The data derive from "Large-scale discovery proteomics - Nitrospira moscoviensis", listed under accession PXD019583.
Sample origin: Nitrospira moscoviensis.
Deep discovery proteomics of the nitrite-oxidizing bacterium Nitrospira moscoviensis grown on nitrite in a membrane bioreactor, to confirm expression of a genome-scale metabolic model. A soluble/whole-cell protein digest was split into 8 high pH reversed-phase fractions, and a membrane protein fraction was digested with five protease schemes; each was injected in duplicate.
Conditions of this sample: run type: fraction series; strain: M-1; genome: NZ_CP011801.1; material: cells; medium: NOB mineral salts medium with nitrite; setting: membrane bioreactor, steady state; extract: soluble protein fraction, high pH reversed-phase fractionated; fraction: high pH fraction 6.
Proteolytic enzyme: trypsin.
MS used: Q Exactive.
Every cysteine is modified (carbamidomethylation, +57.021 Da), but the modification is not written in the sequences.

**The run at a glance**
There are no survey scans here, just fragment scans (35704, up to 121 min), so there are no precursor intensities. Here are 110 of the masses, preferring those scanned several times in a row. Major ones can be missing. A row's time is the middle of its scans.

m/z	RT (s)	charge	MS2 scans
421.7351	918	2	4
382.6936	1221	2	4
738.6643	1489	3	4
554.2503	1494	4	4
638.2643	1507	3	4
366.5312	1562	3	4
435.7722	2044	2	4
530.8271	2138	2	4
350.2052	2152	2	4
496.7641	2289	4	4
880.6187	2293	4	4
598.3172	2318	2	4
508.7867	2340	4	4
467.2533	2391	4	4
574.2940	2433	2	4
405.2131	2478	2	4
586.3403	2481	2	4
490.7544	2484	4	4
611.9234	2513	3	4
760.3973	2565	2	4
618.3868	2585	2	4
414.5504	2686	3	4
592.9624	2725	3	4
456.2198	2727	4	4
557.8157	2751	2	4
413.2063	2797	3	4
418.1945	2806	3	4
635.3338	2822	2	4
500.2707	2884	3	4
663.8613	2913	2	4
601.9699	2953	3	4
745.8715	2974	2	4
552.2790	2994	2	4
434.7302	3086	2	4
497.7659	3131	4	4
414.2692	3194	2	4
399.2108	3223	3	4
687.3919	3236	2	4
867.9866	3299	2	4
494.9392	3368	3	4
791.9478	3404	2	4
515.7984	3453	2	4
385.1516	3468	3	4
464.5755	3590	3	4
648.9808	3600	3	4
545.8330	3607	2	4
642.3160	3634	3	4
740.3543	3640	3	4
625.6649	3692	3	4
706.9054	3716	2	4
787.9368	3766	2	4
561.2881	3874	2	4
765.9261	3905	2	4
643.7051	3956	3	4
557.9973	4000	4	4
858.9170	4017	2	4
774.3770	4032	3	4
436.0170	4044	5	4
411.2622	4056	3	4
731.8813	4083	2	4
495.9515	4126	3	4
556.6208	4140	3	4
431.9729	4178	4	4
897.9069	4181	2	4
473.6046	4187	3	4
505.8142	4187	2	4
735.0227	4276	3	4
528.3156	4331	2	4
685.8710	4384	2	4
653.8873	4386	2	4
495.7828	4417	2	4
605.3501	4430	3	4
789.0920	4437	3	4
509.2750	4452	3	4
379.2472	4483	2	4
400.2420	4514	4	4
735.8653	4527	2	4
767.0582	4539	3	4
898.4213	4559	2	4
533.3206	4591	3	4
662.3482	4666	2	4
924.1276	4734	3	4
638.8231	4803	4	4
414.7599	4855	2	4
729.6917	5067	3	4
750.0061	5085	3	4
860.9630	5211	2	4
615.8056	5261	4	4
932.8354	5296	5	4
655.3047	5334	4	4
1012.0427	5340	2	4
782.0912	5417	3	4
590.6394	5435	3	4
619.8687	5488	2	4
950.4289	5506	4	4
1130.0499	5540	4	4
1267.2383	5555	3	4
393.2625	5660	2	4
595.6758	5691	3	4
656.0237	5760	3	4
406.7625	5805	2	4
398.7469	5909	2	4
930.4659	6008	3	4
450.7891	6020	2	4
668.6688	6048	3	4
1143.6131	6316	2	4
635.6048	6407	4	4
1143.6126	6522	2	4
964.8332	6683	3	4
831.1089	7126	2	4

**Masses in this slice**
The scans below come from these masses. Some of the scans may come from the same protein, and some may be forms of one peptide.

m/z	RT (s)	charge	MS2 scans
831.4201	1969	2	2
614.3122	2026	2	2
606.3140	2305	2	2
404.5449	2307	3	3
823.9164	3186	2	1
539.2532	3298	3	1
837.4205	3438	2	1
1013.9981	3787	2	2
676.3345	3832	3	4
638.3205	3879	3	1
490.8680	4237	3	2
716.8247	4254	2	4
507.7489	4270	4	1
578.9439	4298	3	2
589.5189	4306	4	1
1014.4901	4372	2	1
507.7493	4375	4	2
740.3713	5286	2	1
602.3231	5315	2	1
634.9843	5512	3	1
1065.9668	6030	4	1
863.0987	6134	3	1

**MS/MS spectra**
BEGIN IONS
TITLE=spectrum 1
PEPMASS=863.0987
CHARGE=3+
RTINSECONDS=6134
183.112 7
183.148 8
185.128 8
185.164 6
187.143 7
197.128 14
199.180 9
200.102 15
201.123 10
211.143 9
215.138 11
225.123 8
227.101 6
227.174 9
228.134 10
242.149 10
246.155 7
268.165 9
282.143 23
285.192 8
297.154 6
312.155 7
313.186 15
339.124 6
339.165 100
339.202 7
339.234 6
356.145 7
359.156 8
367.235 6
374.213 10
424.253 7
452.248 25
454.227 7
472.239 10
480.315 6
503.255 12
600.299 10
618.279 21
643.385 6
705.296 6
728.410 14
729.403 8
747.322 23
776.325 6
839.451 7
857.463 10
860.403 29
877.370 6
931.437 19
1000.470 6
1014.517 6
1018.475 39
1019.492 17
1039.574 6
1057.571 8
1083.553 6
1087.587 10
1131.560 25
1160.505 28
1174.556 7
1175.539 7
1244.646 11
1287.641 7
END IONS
Labelled peaks:
246.155: y2 +AR
374.213: y3 +Q
503.255: y4 +E
618.279: y5 +D
747.322: y6 +E
860.403: y7 +L
931.437: y8 +A
1018.475: y9 +S
1131.560: y10 +L
1244.646: y11 +I
359.156: b4
472.239: b5 +L
600.299: b6 +Q
1000.470: y9-18
454.227: b5-18
Rank 1: AADTLQQPGFNSLILSALEDEQAR
Match probability: 99%

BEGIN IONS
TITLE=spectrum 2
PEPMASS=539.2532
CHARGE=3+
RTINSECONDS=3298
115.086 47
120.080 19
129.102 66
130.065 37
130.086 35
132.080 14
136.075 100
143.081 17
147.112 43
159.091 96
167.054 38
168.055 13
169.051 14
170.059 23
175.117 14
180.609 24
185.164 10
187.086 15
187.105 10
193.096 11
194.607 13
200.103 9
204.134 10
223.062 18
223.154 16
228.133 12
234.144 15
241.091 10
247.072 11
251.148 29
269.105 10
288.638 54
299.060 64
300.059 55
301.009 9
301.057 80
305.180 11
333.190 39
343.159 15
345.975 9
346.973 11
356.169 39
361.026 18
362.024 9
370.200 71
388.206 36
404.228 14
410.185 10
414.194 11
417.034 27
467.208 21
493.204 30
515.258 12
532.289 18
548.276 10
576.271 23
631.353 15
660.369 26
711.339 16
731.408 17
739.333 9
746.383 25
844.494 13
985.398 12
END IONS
Labelled peaks:
147.112: y1 +K
333.190: y2 +W
404.228: y3 +A
532.289: y4 +Q
631.353: y5 +V
746.383: y6 +D
410.185: y10(3+)
251.148: b2 +HI
388.206: b3 +H
194.607: b3(2+)
576.271: b5 +MG
288.638: b5(2+)
739.333: b6 +Y
985.398: b8 +MD
493.204: b8(2+)
129.102: y1-18
130.086: y1-17
515.258: y4-17
370.200: b3-18
223.154: a2
548.276: a5
711.339: a6
200.103: int. QA
228.133: int. VQ
247.072: int. MD
269.105: int. HM
343.159: int. DVQ
414.194: int. DVQA
136.075: imm Y
159.091: imm W
Rank 1: HIHMGYMDVQAWK
Match probability: 99%

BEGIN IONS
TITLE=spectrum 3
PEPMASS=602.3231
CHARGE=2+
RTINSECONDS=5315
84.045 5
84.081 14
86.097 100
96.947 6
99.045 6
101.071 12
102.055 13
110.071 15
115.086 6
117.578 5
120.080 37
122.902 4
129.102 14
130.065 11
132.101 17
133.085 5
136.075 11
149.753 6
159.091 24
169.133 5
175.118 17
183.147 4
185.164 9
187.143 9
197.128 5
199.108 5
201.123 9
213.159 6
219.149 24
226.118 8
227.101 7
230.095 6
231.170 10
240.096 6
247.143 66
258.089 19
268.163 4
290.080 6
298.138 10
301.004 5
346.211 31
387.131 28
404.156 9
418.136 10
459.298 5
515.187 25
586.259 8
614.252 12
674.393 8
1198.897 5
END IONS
Labelled peaks:
132.101: y1 +I
231.170: y2 +V
247.143: b2 +VF
346.211: b3 +V
459.298: b4 +L
213.159: y2-18
219.149: a2
230.095: int. PC-28
258.089: int. PC
290.080: int. CE
387.131: int. PCE
418.136: int. CEQ
515.187: int. PCEQ
84.045: imm E-18
86.097: imm L/I
101.071: imm Q
102.055: imm E
120.080: imm F
Rank 1: VFVLPCEQVI
Match probability: 99%

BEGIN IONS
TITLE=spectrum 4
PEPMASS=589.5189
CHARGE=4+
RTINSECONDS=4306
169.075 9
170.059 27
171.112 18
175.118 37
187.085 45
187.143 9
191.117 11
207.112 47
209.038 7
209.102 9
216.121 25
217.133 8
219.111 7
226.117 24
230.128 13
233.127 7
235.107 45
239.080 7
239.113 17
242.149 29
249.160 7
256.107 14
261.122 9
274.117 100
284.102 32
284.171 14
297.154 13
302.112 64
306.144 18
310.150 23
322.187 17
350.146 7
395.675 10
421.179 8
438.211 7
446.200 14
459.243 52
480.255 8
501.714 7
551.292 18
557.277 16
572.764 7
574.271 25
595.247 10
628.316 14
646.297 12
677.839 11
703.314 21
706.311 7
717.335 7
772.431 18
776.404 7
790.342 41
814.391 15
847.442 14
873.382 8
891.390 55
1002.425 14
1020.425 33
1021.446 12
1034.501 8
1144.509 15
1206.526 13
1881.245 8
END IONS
Labelled peaks:
175.118: y1 +R
322.187: y2 +F
459.243: y3 +H
230.128: y3(2+)
574.271: y4 +D
703.314: y5 +E
235.107: y5(3+)
790.342: y6 +S
395.675: y6(2+)
891.390: y7 +T
446.200: y7(2+)
1020.425: y8 +E
1206.526: y9 +W
302.112: b2 +DW
873.382: y7-18
1002.425: y8-18
501.714: y8-18(2+)
595.247: y9-17(2+)
284.102: b2-18
274.117: a2
209.102: int. HA
226.117: int. PQ
239.113: int. TH
242.149: int. LQ
297.154: int. APQ
310.150: int. THA
480.255: int. LQTH
Rank 1: DWLQTHAPQAWETSEDHFR selected as M+1
Match probability: 98%

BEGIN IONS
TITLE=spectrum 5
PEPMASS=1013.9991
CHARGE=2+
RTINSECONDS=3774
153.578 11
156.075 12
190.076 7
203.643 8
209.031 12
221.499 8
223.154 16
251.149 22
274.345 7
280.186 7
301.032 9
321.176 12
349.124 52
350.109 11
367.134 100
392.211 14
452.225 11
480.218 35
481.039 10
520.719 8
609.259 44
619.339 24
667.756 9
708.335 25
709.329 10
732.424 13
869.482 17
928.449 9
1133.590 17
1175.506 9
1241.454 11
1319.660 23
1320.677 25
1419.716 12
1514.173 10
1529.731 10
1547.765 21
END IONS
Labelled peaks:
321.176: y3 +SSK
392.211: y4 +A
619.339: y6 +NL
732.424: y7 +L
869.482: y8 +H
1133.590: y10 +YT
1319.660: y11 +W
1547.765: y13 +EV
367.134: b3 +NDH
480.218: b4 +I
609.259: b5 +E
708.335: b6 +V
349.124: b3-18
350.109: b3-17
520.719: b8-17(2+)
452.225: a4
223.154: int. HI-28
251.149: int. HI
Rank 1: NDHIEVWYTHLNLASSK
Match probability: 99%

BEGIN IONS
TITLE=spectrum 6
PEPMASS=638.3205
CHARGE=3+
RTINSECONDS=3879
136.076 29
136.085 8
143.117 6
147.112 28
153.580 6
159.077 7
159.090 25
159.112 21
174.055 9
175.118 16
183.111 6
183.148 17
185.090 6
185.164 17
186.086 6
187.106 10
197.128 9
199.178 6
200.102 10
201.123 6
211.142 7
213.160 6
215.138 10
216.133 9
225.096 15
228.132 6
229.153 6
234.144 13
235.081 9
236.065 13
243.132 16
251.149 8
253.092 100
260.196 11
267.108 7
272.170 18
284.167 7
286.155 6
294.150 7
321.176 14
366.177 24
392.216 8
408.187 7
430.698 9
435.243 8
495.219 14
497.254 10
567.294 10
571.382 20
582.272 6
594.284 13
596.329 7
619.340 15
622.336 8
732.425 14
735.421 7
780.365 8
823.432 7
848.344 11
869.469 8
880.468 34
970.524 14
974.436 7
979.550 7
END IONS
Compared with scan 5, the neutral mass is about 114.04 Da lighter. Recurring here: that scan's y3, y4, y6, y7 and y8. Shifted by that mass: that scan's b3 to 253.092 (b2 here), b4 to 366.177 (b3 here), b5 to 495.219 (b4 here), b6 to 594.284 (b5 here).
Labelled peaks:
147.112: y1 +K
234.144: y2 +S
321.176: y3 +S
392.216: y4 +A
619.340: y6 +NL
732.425: y7 +L
869.469: y8 +H
435.243: y8(2+)
970.524: y9 +T
567.294: y10(2+) +Y
253.092: b2 +DH
366.177: b3 +I
495.219: b4 +E
594.284: b5 +V
780.365: b6 +W
216.133: y2-18
235.081: b2-18
582.272: b9-18(2+)
225.096: a2
159.077: int. AS
215.138: int. IE-28
228.132: int. LN
243.132: int. IE
251.149: int. HI
286.155: int. VW
136.076: imm Y
159.090: imm W
Rank 1: DHIEVWYTHLNLASSK
Match probability: 99%

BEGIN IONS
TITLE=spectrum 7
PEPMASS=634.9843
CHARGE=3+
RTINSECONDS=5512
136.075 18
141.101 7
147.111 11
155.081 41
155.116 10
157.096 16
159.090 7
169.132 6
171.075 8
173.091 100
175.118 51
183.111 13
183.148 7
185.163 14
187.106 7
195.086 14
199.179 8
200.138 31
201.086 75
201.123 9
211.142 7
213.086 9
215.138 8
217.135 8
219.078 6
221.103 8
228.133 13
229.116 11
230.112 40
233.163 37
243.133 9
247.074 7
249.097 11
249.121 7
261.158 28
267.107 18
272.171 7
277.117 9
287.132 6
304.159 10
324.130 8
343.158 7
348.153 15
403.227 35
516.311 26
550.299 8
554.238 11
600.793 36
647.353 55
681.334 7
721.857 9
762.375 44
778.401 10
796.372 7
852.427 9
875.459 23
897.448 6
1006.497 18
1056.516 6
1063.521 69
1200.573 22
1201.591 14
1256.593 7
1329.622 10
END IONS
Labelled peaks:
175.118: y1 +R
304.159: y2 +E
403.227: y3 +V
516.311: y4 +I
647.353: y5 +M
762.375: y6 +D
875.459: y7 +I
1006.497: y8 +M
1063.521: y9 +G
1200.573: y10 +H
600.793: y10(2+)
1329.622: y11 +E
721.857: y12(2+) +L
778.401: y13(2+) +L
201.086: b2 +AE
348.153: b3 +F
897.448: b8
1256.593: b11 +MID
287.132: y2-17
173.091: a2
195.086: int. HG
201.123: int. ID-28
215.138: int. LE-28
219.078: int. DM-28
229.116: int. ID
233.163: int. FL-28
243.133: int. LE
247.074: int. DM
249.097: int. EH-18
249.121: int. EF-28
261.158: int. FL
267.107: int. EH
277.117: int. EF
324.130: int. EHG
Rank 1: AEFLLEHGMIDMIVER
Match probability: 99%

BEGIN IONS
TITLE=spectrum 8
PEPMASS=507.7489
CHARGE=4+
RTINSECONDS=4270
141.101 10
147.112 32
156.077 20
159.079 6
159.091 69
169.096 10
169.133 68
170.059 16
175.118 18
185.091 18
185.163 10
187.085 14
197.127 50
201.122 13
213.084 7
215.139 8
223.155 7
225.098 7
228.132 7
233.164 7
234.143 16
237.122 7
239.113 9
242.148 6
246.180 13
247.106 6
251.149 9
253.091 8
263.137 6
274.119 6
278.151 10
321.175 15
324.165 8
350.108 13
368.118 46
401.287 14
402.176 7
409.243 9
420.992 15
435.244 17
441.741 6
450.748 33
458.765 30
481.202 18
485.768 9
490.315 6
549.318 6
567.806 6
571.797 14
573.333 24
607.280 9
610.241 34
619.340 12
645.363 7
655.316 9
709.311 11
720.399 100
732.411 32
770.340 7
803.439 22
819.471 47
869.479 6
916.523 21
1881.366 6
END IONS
Against scan 5, this peptide measures about 0.98 Da heavier. Recurring here: scan 5's y3, y6 and y8. Shifted by that mass: scan 5's b3 to 368.118, b4 to 481.202, b5 to 610.241, b6 to 709.311.
Labelled peaks:
147.112: y1 +K
234.143: y2 +S
321.175: y3 +S
619.340: y6 +NLA
869.479: y8 +HL
435.244: y8(2+)
485.768: y9(2+) +T
368.118: b3 +N(deam)DH
481.202: b4 +I
610.241: b5 +E
709.311: b6 +V
350.108: b3-18
402.176: int. YTH
159.091: imm W
Rank 1: N(deam)DHIEVWYTHLNLASSK
Match probability: 98%

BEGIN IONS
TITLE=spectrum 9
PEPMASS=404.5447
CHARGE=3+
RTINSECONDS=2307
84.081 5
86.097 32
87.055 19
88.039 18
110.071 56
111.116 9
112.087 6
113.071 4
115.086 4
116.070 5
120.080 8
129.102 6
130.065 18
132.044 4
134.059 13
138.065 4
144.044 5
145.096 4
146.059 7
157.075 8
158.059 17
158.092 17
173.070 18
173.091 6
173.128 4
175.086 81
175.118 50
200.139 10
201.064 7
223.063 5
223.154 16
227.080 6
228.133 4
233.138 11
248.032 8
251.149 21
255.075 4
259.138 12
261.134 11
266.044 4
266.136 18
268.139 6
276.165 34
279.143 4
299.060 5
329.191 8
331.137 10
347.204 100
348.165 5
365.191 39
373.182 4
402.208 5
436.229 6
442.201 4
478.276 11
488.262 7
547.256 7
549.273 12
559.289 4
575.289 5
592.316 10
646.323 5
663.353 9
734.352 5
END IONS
Labelled peaks:
175.118: y1 +R
276.165: y2 +T
347.204: y3 +A
549.273: y4 +W(ox)
734.352: y6 +NA
228.133: b2 +NL
365.191: b3 +H
478.276: b4 +I
592.316: b5 +N
663.353: b6 +A
158.092: y1-17
259.138: y2-17
329.191: y3-18
266.136: y4-18(2+)
348.165: b3-17
575.289: b5-17
646.323: b6-17
87.055: a1
200.139: a2
145.096: int. AT-28
173.091: int. AT
223.154: int. LH-28
251.149: int. LH
436.229: int. HINA
86.097: imm L/I
110.071: imm H
112.087: imm R-17
Rank 1: NLHINAW(ox)ATR
Match probability: 90%

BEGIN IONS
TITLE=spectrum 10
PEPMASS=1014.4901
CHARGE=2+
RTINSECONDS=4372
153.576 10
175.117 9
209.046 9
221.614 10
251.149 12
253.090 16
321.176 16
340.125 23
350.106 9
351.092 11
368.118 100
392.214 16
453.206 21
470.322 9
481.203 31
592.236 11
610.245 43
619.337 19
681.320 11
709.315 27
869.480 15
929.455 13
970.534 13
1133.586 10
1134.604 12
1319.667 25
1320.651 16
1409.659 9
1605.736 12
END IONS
The same neutral mass as scan 8, in a different charge state, but 2 min later. Shared peaks include that scan's b3, b4, b5, b6, y3, y6 and y8.
Labelled peaks:
321.176: y3 +SSK
392.214: y4 +A
619.337: y6 +NL
869.480: y8 +HL
970.534: y9 +T
1133.586: y10 +Y
1319.667: y11 +W
368.118: b3 +N(deam)DH
481.203: b4 +I
610.245: b5 +E
709.315: b6 +V
1409.659: b11
350.106: b3-18
351.092: b3-17
592.236: b5-18
340.125: a3
453.206: a4
681.320: a6
251.149: int. HI
253.090: int. DH
Rank 1: N(deam)DHIEVWYTHLNLASSK
Match probability: 95%

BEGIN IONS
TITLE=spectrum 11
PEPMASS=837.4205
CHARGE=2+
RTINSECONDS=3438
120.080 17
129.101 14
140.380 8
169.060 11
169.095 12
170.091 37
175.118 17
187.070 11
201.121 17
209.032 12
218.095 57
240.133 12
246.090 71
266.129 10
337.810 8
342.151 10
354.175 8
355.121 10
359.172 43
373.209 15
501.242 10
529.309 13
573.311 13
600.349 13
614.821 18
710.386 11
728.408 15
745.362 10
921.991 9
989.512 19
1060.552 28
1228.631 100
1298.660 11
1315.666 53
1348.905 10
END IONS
Labelled peaks:
373.209: y3 +PT(fo)K
529.309: y4 +R
600.349: y5 +A
728.408: y6 +Q
989.512: y8 +NF
1060.552: y9 +A
1228.631: y11 +PA
614.821: y11(2+)
1315.666: y12 +S
246.090: b2 +NM
359.172: b3 +L
129.101: y1-18
710.386: y6-18
1298.660: y12-17
342.151: b3-17
218.095: a2
169.095: int. PA
201.121: int. LS
240.133: int. PAA
354.175: int. PAAN
501.242: int. PAANF
120.080: imm F
Rank 1: NMLSPAANFQARPT(fo)K
Match probability: 80%
Next best: NMLSPAANFQARPTK(fo) (5%)
The peaks do not settle the modification site.

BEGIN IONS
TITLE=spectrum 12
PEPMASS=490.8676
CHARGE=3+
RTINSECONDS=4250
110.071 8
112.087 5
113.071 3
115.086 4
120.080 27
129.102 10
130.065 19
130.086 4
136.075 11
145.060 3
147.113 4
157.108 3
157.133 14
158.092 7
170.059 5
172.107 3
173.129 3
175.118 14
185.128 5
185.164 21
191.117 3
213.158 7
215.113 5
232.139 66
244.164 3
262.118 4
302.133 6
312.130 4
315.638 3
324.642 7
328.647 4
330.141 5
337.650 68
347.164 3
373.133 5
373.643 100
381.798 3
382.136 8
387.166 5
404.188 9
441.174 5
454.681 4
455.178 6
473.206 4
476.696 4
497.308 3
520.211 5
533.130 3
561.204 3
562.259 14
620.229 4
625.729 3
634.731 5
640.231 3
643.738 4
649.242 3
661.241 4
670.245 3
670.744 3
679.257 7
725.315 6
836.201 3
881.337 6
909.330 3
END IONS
Labelled peaks:
175.118: y1 +R
232.139: y2 +G
347.164: y3 +D
404.188: y4 +G
562.259: y6 +AS
725.315: y7 +Y
643.738: y11(2+)
679.257: y12(2+) +A
185.128: b2 +LA
909.330: b7
157.108: y1-18
158.092: y1-17
215.113: y2-17
330.141: y3-17
387.166: y4-17
473.206: y5-18
561.204: y10-18(2+)
634.731: y11-18(2+)
670.245: y12-18(2+)
670.744: y12-17(2+)
157.133: a2
112.087: imm R-17
120.080: imm F
136.075: imm Y
Rank 1: LAFNFDYASGDGR + a calcium ion in place of two protons (+37.947 Da) (site open)
Match probability: 90%

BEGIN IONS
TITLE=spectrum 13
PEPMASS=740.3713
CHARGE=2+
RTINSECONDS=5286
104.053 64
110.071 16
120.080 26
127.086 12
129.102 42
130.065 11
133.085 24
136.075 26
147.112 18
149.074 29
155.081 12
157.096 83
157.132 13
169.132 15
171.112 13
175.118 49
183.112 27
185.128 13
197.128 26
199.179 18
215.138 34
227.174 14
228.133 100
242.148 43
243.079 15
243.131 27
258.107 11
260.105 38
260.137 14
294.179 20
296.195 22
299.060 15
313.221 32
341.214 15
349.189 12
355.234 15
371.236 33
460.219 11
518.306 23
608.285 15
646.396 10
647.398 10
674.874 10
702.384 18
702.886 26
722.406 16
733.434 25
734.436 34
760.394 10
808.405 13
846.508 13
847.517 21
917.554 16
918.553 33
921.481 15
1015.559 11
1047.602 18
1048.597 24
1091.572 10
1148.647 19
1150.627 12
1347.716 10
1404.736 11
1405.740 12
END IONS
Labelled peaks:
147.112: y1 +K
349.189: y3 +MA
608.285: y5 +MQ
808.405: y7 +SL
921.481: y8 +L
260.105: b2 +MQ
129.102: y1-18
460.219: y4-17
243.079: b2-17
104.053: imm M
Rank 1: MQEGILSLMQMAK
Match probability: 90%

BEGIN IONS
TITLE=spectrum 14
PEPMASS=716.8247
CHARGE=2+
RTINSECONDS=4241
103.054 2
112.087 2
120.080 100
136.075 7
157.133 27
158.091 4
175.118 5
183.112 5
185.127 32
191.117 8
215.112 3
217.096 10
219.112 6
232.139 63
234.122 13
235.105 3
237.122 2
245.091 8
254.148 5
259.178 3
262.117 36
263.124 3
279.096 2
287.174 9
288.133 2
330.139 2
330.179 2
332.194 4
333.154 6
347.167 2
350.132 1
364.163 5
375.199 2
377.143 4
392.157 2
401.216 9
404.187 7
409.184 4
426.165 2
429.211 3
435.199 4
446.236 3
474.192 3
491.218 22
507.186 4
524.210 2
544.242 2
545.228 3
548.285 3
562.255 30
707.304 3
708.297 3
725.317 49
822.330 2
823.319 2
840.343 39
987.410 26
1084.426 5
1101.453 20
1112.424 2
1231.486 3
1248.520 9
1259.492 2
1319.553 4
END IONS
Relative to scan 12, the neutral mass is about 37.95 Da lighter. Recurring here: scan 12's b2, y1, y2, y3, y4, y6 and y7.
Labelled peaks:
175.118: y1 +R
232.139: y2 +G
347.167: y3 +D
404.187: y4 +G
491.218: y5 +S
562.255: y6 +A
725.317: y7 +Y
840.343: y8 +D
987.410: y9 +F
1101.453: y10 +N
1248.520: y11 +F
1319.553: y12 +A
185.127: b2 +LA
332.194: b3 +F
446.236: b4 +N
158.091: y1-17
215.112: y2-17
330.139: y3-17
474.192: y5-17
544.242: y6-18
545.228: y6-17
707.304: y7-18
708.297: y7-17
822.330: y8-18
823.319: y8-17
1084.426: y10-17
1231.486: y11-17
429.211: b4-17
157.133: a2
191.117: int. AF-28
219.112: int. AF
234.122: int. FN-28
235.105: int. YA
262.117: int. FN
279.096: int. DY
333.154: int. AFN
350.132: int. DYA
377.143: int. NFD
409.184: int. FNF
426.165: int. FDY
524.210: int. FNFD
112.087: imm R-17
120.080: imm F
136.075: imm Y
Rank 1: LAFNFDYASGDGR
Match probability: 99%

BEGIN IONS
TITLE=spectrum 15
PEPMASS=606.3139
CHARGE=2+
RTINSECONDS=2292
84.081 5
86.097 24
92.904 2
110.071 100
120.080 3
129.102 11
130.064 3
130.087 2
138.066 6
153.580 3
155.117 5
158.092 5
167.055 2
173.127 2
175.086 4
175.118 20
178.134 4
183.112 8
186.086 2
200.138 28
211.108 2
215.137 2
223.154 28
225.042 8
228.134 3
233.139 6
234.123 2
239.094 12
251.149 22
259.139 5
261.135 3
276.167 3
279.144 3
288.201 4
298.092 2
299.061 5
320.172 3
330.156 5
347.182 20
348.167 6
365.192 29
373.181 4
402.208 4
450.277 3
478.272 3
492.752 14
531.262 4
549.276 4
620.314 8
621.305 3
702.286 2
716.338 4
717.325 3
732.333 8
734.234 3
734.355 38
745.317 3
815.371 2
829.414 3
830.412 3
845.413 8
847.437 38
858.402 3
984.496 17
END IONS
The same neutral mass as scan 9, in a different charge state and at about the same time. The peaks in common include scan 9's b2, b3, b4, y1, y2, y4 and y6.
Labelled peaks:
175.118: y1 +R
276.167: y2 +T
549.276: y4 +W(ox)A
620.314: y5 +A
734.355: y6 +N
847.437: y7 +I
984.496: y8 +H
492.752: y8(2+)
228.134: b2 +NL
365.192: b3 +H
478.272: b4 +I
158.092: y1-17
259.139: y2-17
531.262: y4-18
716.338: y6-18
717.325: y6-17
830.412: y7-17
211.108: b2-17
347.182: b3-18
348.167: b3-17
200.138: a2
450.277: a4
186.086: int. NA
223.154: int. LH-28
251.149: int. LH
86.097: imm L/I
110.071: imm H
Rank 1: NLHINAW(ox)ATR
Match probability: 75%
Next best: something else (25%)

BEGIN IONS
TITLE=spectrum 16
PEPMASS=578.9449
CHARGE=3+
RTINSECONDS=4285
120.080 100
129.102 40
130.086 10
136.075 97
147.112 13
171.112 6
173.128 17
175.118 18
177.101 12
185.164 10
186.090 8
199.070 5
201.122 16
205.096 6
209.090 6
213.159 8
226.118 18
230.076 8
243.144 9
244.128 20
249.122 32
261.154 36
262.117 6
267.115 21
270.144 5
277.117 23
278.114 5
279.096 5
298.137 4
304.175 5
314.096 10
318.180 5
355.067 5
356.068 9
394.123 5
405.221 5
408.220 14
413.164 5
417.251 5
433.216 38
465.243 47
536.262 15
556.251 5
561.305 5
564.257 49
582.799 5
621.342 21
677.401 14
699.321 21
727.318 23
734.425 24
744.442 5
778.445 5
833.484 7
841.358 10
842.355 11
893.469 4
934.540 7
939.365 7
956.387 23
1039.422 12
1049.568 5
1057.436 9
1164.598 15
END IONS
Labelled peaks: -
Rank 1: no peptide assigned
A peptide near this m/z would explain some peaks: RFEMYNDTVLGFNK, charge 3, m/z 578.61; its peaks: y1 147.112, y2 261.154, b2 304.175, b3 433.216, y4 465.243, b4 564.257, y6 677.401, b5 727.318, y7 778.445, y8 893.469, b7 956.387, b8 1057.436

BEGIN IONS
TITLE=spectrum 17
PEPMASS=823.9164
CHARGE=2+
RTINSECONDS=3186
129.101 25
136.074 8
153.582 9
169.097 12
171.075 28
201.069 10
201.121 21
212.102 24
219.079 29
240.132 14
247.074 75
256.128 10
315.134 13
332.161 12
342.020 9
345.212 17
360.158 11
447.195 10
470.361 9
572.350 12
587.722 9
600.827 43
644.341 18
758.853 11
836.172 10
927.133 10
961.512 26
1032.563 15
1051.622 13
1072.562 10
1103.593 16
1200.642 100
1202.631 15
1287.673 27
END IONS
Labelled peaks:
345.212: y3 +PTK
572.350: y5 +AR
961.512: y8 +NFQ
1032.563: y9 +A
1103.593: y10 +A
1200.642: y11 +P
600.827: y11(2+)
1287.673: y12 +S
644.341: y12(2+)
247.074: b2 +N(deam)M
360.158: b3 +L
129.101: y1-18
219.079: a2
332.161: a3
169.097: int. PA
201.121: int. LS
240.132: int. PAA
256.128: int. SPA
Rank 1: N(deam)MLSPAANFQARPTK
Match probability: 98%

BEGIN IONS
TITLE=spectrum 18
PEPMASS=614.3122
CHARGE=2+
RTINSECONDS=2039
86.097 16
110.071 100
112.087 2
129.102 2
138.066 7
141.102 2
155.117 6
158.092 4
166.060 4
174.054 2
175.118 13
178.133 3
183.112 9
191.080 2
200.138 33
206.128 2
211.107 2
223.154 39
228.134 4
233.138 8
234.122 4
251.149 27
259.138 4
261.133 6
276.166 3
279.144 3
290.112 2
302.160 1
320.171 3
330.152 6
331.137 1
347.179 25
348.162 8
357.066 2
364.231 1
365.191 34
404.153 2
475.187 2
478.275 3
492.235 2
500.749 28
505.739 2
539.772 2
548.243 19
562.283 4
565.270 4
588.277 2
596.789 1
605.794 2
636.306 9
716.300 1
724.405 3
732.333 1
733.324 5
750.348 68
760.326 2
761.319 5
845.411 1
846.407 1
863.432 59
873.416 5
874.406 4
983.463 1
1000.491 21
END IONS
Against scan 9, this peptide measures about 16.00 Da heavier. Shared peaks include scan 9's b2, b3, b4, y1 and y2. Moved by the same mass: that scan's y4 to 565.270, y6 to 750.348.
Labelled peaks:
175.118: y1 +R
276.166: y2 +T
565.270: y4 +W(diox)A
636.306: y5 +A
750.348: y6 +N
863.432: y7 +I
1000.491: y8 +H
500.749: y8(2+)
228.134: b2 +NL
365.191: b3 +H
478.275: b4 +I
158.092: y1-17
259.138: y2-17
548.243: y4-17
732.333: y6-18
733.324: y6-17
846.407: y7-17
983.463: y8-17
492.235: y8-17(2+)
211.107: b2-17
347.179: b3-18
348.162: b3-17
200.138: a2
605.794: parent-17(2+)
223.154: int. LH-28
251.149: int. LH
290.112: int. AW(diox)
364.231: int. LHI
404.153: int. NAW(diox)
475.187: int. NAW(diox)A
86.097: imm L/I
110.071: imm H
112.087: imm R-17
Rank 1: NLHINAW(diox)ATR
Match probability: 90%

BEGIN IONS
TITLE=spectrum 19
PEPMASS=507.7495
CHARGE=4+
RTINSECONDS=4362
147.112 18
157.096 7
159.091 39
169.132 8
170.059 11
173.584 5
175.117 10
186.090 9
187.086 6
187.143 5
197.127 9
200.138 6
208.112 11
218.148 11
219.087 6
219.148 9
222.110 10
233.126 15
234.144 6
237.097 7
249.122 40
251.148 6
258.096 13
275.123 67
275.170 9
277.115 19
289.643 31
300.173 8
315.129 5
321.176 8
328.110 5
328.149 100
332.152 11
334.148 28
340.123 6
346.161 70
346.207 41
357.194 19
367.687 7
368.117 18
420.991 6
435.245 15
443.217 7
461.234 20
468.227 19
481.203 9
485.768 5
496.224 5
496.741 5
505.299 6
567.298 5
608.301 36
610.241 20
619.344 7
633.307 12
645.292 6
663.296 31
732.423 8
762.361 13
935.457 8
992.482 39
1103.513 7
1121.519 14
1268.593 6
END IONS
Same precursor as scan 8, but 2 min later. The peaks in common include scan 8's b4, b5, y1, y2, y3, y6, y8(2+) and y9(2+).
Labelled peaks:
147.112: y1 +K
234.144: y2 +S
321.176: y3 +S
505.299: y5 +LA
619.344: y6 +N
732.423: y7 +L
435.245: y8(2+) +H
485.768: y9(2+) +T
567.298: y10(2+) +Y
368.117: b3 +N(deam)DH
481.203: b4 +I
610.241: b5 +E
340.123: a3
159.091: imm W
Rank 1: N(deam)DHIEVWYTHLNLASSK
Match probability: 95%

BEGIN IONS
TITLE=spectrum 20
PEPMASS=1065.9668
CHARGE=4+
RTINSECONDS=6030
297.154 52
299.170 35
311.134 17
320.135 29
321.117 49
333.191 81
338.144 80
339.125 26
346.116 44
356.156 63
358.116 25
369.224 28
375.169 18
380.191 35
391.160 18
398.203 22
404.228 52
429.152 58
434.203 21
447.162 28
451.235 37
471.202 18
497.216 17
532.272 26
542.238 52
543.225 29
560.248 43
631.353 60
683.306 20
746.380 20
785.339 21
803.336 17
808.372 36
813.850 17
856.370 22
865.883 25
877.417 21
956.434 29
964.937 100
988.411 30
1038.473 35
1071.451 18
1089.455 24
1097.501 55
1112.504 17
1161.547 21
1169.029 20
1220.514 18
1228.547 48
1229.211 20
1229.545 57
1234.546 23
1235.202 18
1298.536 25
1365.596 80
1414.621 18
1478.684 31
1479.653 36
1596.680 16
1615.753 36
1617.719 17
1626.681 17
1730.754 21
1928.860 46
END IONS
Relative to scan 2, the neutral mass is about 2645.10 Da heavier. Shared peaks include scan 2's y2, y3, y5 and y6.
Labelled peaks:
333.191: y2 +WK
404.228: y3 +A
631.353: y5 +VQ
746.380: y6 +D
877.417: y7 +M
1097.501: y9 +GY
1228.547: y10 +M
1365.596: y11 +H
683.306: y11(2+)
1478.684: y12 +I
1615.753: y13 +H
808.372: y13(2+)
1730.754: y14 +N(deam)
865.883: y14(2+)
1928.860: y16 +PT
964.937: y16(2+)
1038.473: y17(2+) +F
1169.029: y19(2+) +NF
1414.621: y23(2+)
1234.546: y33(3+)
346.116: b3 +ANC
447.162: b4 +T
560.248: b5 +L
956.434: y16-17(2+)
429.152: b4-18
542.238: b5-18
543.225: b5-17
297.154: int. PGAA
299.170: int. VQA
375.169: int. CTL
391.160: int. FEN
398.203: int. PGAAT
434.203: int. ANTF
1229.545: y10 13C
Rank 1: ANCTLPGAATGCSTANTFENFFPTN(deam)HIHMGYMDVQAWK
Match probability: 90%

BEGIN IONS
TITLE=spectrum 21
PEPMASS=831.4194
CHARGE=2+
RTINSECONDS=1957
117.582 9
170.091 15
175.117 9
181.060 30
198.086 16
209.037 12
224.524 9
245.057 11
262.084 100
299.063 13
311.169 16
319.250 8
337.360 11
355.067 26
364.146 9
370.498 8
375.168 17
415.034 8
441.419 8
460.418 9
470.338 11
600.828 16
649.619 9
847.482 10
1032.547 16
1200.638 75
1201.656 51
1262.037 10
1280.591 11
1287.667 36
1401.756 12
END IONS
Against scan 17, this peptide measures about 15.01 Da heavier. Shared peaks include that scan's y9, y11, y11(2+) and y12. Shifted by that mass: that scan's b2 to 262.084, b3 to 375.168.
Labelled peaks:
847.482: y7
1032.547: y9 +AN
1200.638: y11 +PA
600.828: y11(2+)
1287.667: y12 +S
262.084: b2 +NM(ox)
375.168: b3 +L
198.086: b2-64
245.057: b2-17
311.169: b3-64
Rank 1: NM(ox)LSPAANFQARPTK
Match probability: 90%

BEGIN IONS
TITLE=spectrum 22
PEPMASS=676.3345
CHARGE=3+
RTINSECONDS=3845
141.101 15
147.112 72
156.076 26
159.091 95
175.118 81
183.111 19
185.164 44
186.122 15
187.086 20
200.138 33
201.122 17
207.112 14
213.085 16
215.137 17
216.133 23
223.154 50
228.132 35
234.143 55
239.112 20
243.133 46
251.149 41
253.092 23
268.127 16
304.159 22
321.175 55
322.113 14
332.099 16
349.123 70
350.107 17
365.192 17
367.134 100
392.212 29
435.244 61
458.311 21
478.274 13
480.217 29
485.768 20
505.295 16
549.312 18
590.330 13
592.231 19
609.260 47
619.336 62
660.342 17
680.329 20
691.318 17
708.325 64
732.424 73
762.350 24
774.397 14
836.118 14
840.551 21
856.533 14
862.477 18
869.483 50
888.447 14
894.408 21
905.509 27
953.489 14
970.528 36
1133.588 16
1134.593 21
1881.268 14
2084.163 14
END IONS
Same neutral mass as scan 5, at another charge. Shared peaks include that scan's b5, b6, y3, y4, y6, y7, y8 and y10.
Labelled peaks:
147.112: y1 +K
234.143: y2 +S
321.175: y3 +S
392.212: y4 +A
505.295: y5 +L
619.336: y6 +N
732.424: y7 +L
869.483: y8 +H
435.244: y8(2+)
970.528: y9 +T
485.768: y9(2+)
1133.588: y10 +Y
660.342: y11(2+) +W
774.397: y13(2+) +EV
367.134: b3 +NDH
480.217: b4 +I
609.260: b5 +E
708.325: b6 +V
894.408: b7 +W
216.133: y2-18
953.489: y9-17
349.123: b3-18
350.107: b3-17
592.231: b5-17
680.329: a6
200.138: int. LN-28
215.137: int. IE-28
223.154: int. HI-28
228.132: int. LN
239.112: int. TH
243.133: int. IE
251.149: int. HI
253.092: int. DH
365.192: int. HLN
478.274: int. HLNL
159.091: imm W
1134.593: y10 13C
Rank 1: NDHIEVWYTHLNLASSK
Match probability: 99%

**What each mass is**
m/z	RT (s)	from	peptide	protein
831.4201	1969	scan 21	NM(ox)LSPAANFQARPTK	Alginate export domain-containing protein (A0A0K2GIM6)
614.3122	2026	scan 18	NLHINAW(diox)ATR	Alginate export domain-containing protein (A0A0K2GIM6)
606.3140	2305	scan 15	NLHINAW(ox)ATR (uncertain)	Alginate export domain-containing protein (A0A0K2GIM6), if the peptide is right
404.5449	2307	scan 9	NLHINAW(ox)ATR	Alginate export domain-containing protein (A0A0K2GIM6)
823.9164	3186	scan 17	N(deam)MLSPAANFQARPTK	Alginate export domain-containing protein (A0A0K2GIM6)
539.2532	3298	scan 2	HIHMGYMDVQAWK	Alginate export domain-containing protein (A0A0K2GIM6)
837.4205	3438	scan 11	NMLSPAANFQARPT(fo)K (site uncertain)	Alginate export domain-containing protein (A0A0K2GIM6)
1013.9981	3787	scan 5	NDHIEVWYTHLNLASSK	Alginate export domain-containing protein (A0A0K2GIM6)
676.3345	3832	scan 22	NDHIEVWYTHLNLASSK	Alginate export domain-containing protein (A0A0K2GIM6)
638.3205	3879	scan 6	DHIEVWYTHLNLASSK	Alginate export domain-containing protein (A0A0K2GIM6)
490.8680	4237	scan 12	LAFNFDYASGDGR + a calcium ion in place of two protons (+37.947 Da) (site open)	Alginate export domain-containing protein (A0A0K2GIM6)
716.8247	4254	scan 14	LAFNFDYASGDGR	Alginate export domain-containing protein (A0A0K2GIM6)
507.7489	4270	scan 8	N(deam)DHIEVWYTHLNLASSK	Alginate export domain-containing protein (A0A0K2GIM6)
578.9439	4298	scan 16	unassigned	-
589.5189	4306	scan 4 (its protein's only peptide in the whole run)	DWLQTHAPQAWETSEDHFR selected as M+1	Uncharacterized protein (A0A0K2GCX7) (rests on one peptide)
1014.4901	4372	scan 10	N(deam)DHIEVWYTHLNLASSK	Alginate export domain-containing protein (A0A0K2GIM6)
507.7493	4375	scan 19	N(deam)DHIEVWYTHLNLASSK	Alginate export domain-containing protein (A0A0K2GIM6)
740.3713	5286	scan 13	MQEGILSLMQMAK	accD
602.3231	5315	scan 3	VFVLPCEQVI	Nitrogen regulatory protein P-II (A0A0K2GD98)
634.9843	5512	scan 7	AEFLLEHGMIDMIVER	accD
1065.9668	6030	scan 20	ANCTLPGAATGCSTANTFENFFPTN(deam)HIHMGYMDVQAWK	Alginate export domain-containing protein (A0A0K2GIM6)
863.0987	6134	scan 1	AADTLQQPGFNSLILSALEDEQAR	Nitrogen regulatory protein P-II (A0A0K2GD98)

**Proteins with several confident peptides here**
- Scans 1 and 3: 2 peptides of Nitrogen regulatory protein P-II (NITMOv2_2500, A0A0K2GD98). These scans cover residues 43-66 and 92-101 of its 101 residues.
- Scans 2, 5, 6, 8, 9, 10, 11, 12, 14, 17, 18, 19, 20, 21 and 22: 7 peptides of Alginate export domain-containing protein (NITMOv2_4425, A0A0K2GIM6). These scans cover residues 385-394 and 410-492 of its 568 residues. Scan 15 may belong here too.
- Scans 7 and 13: 2 peptides of Acetyl-coenzyme A carboxylase carboxyl transferase subunit beta (accD, A0A0K2GA92). These scans cover residues 168-180 and 249-264 of its 278 residues.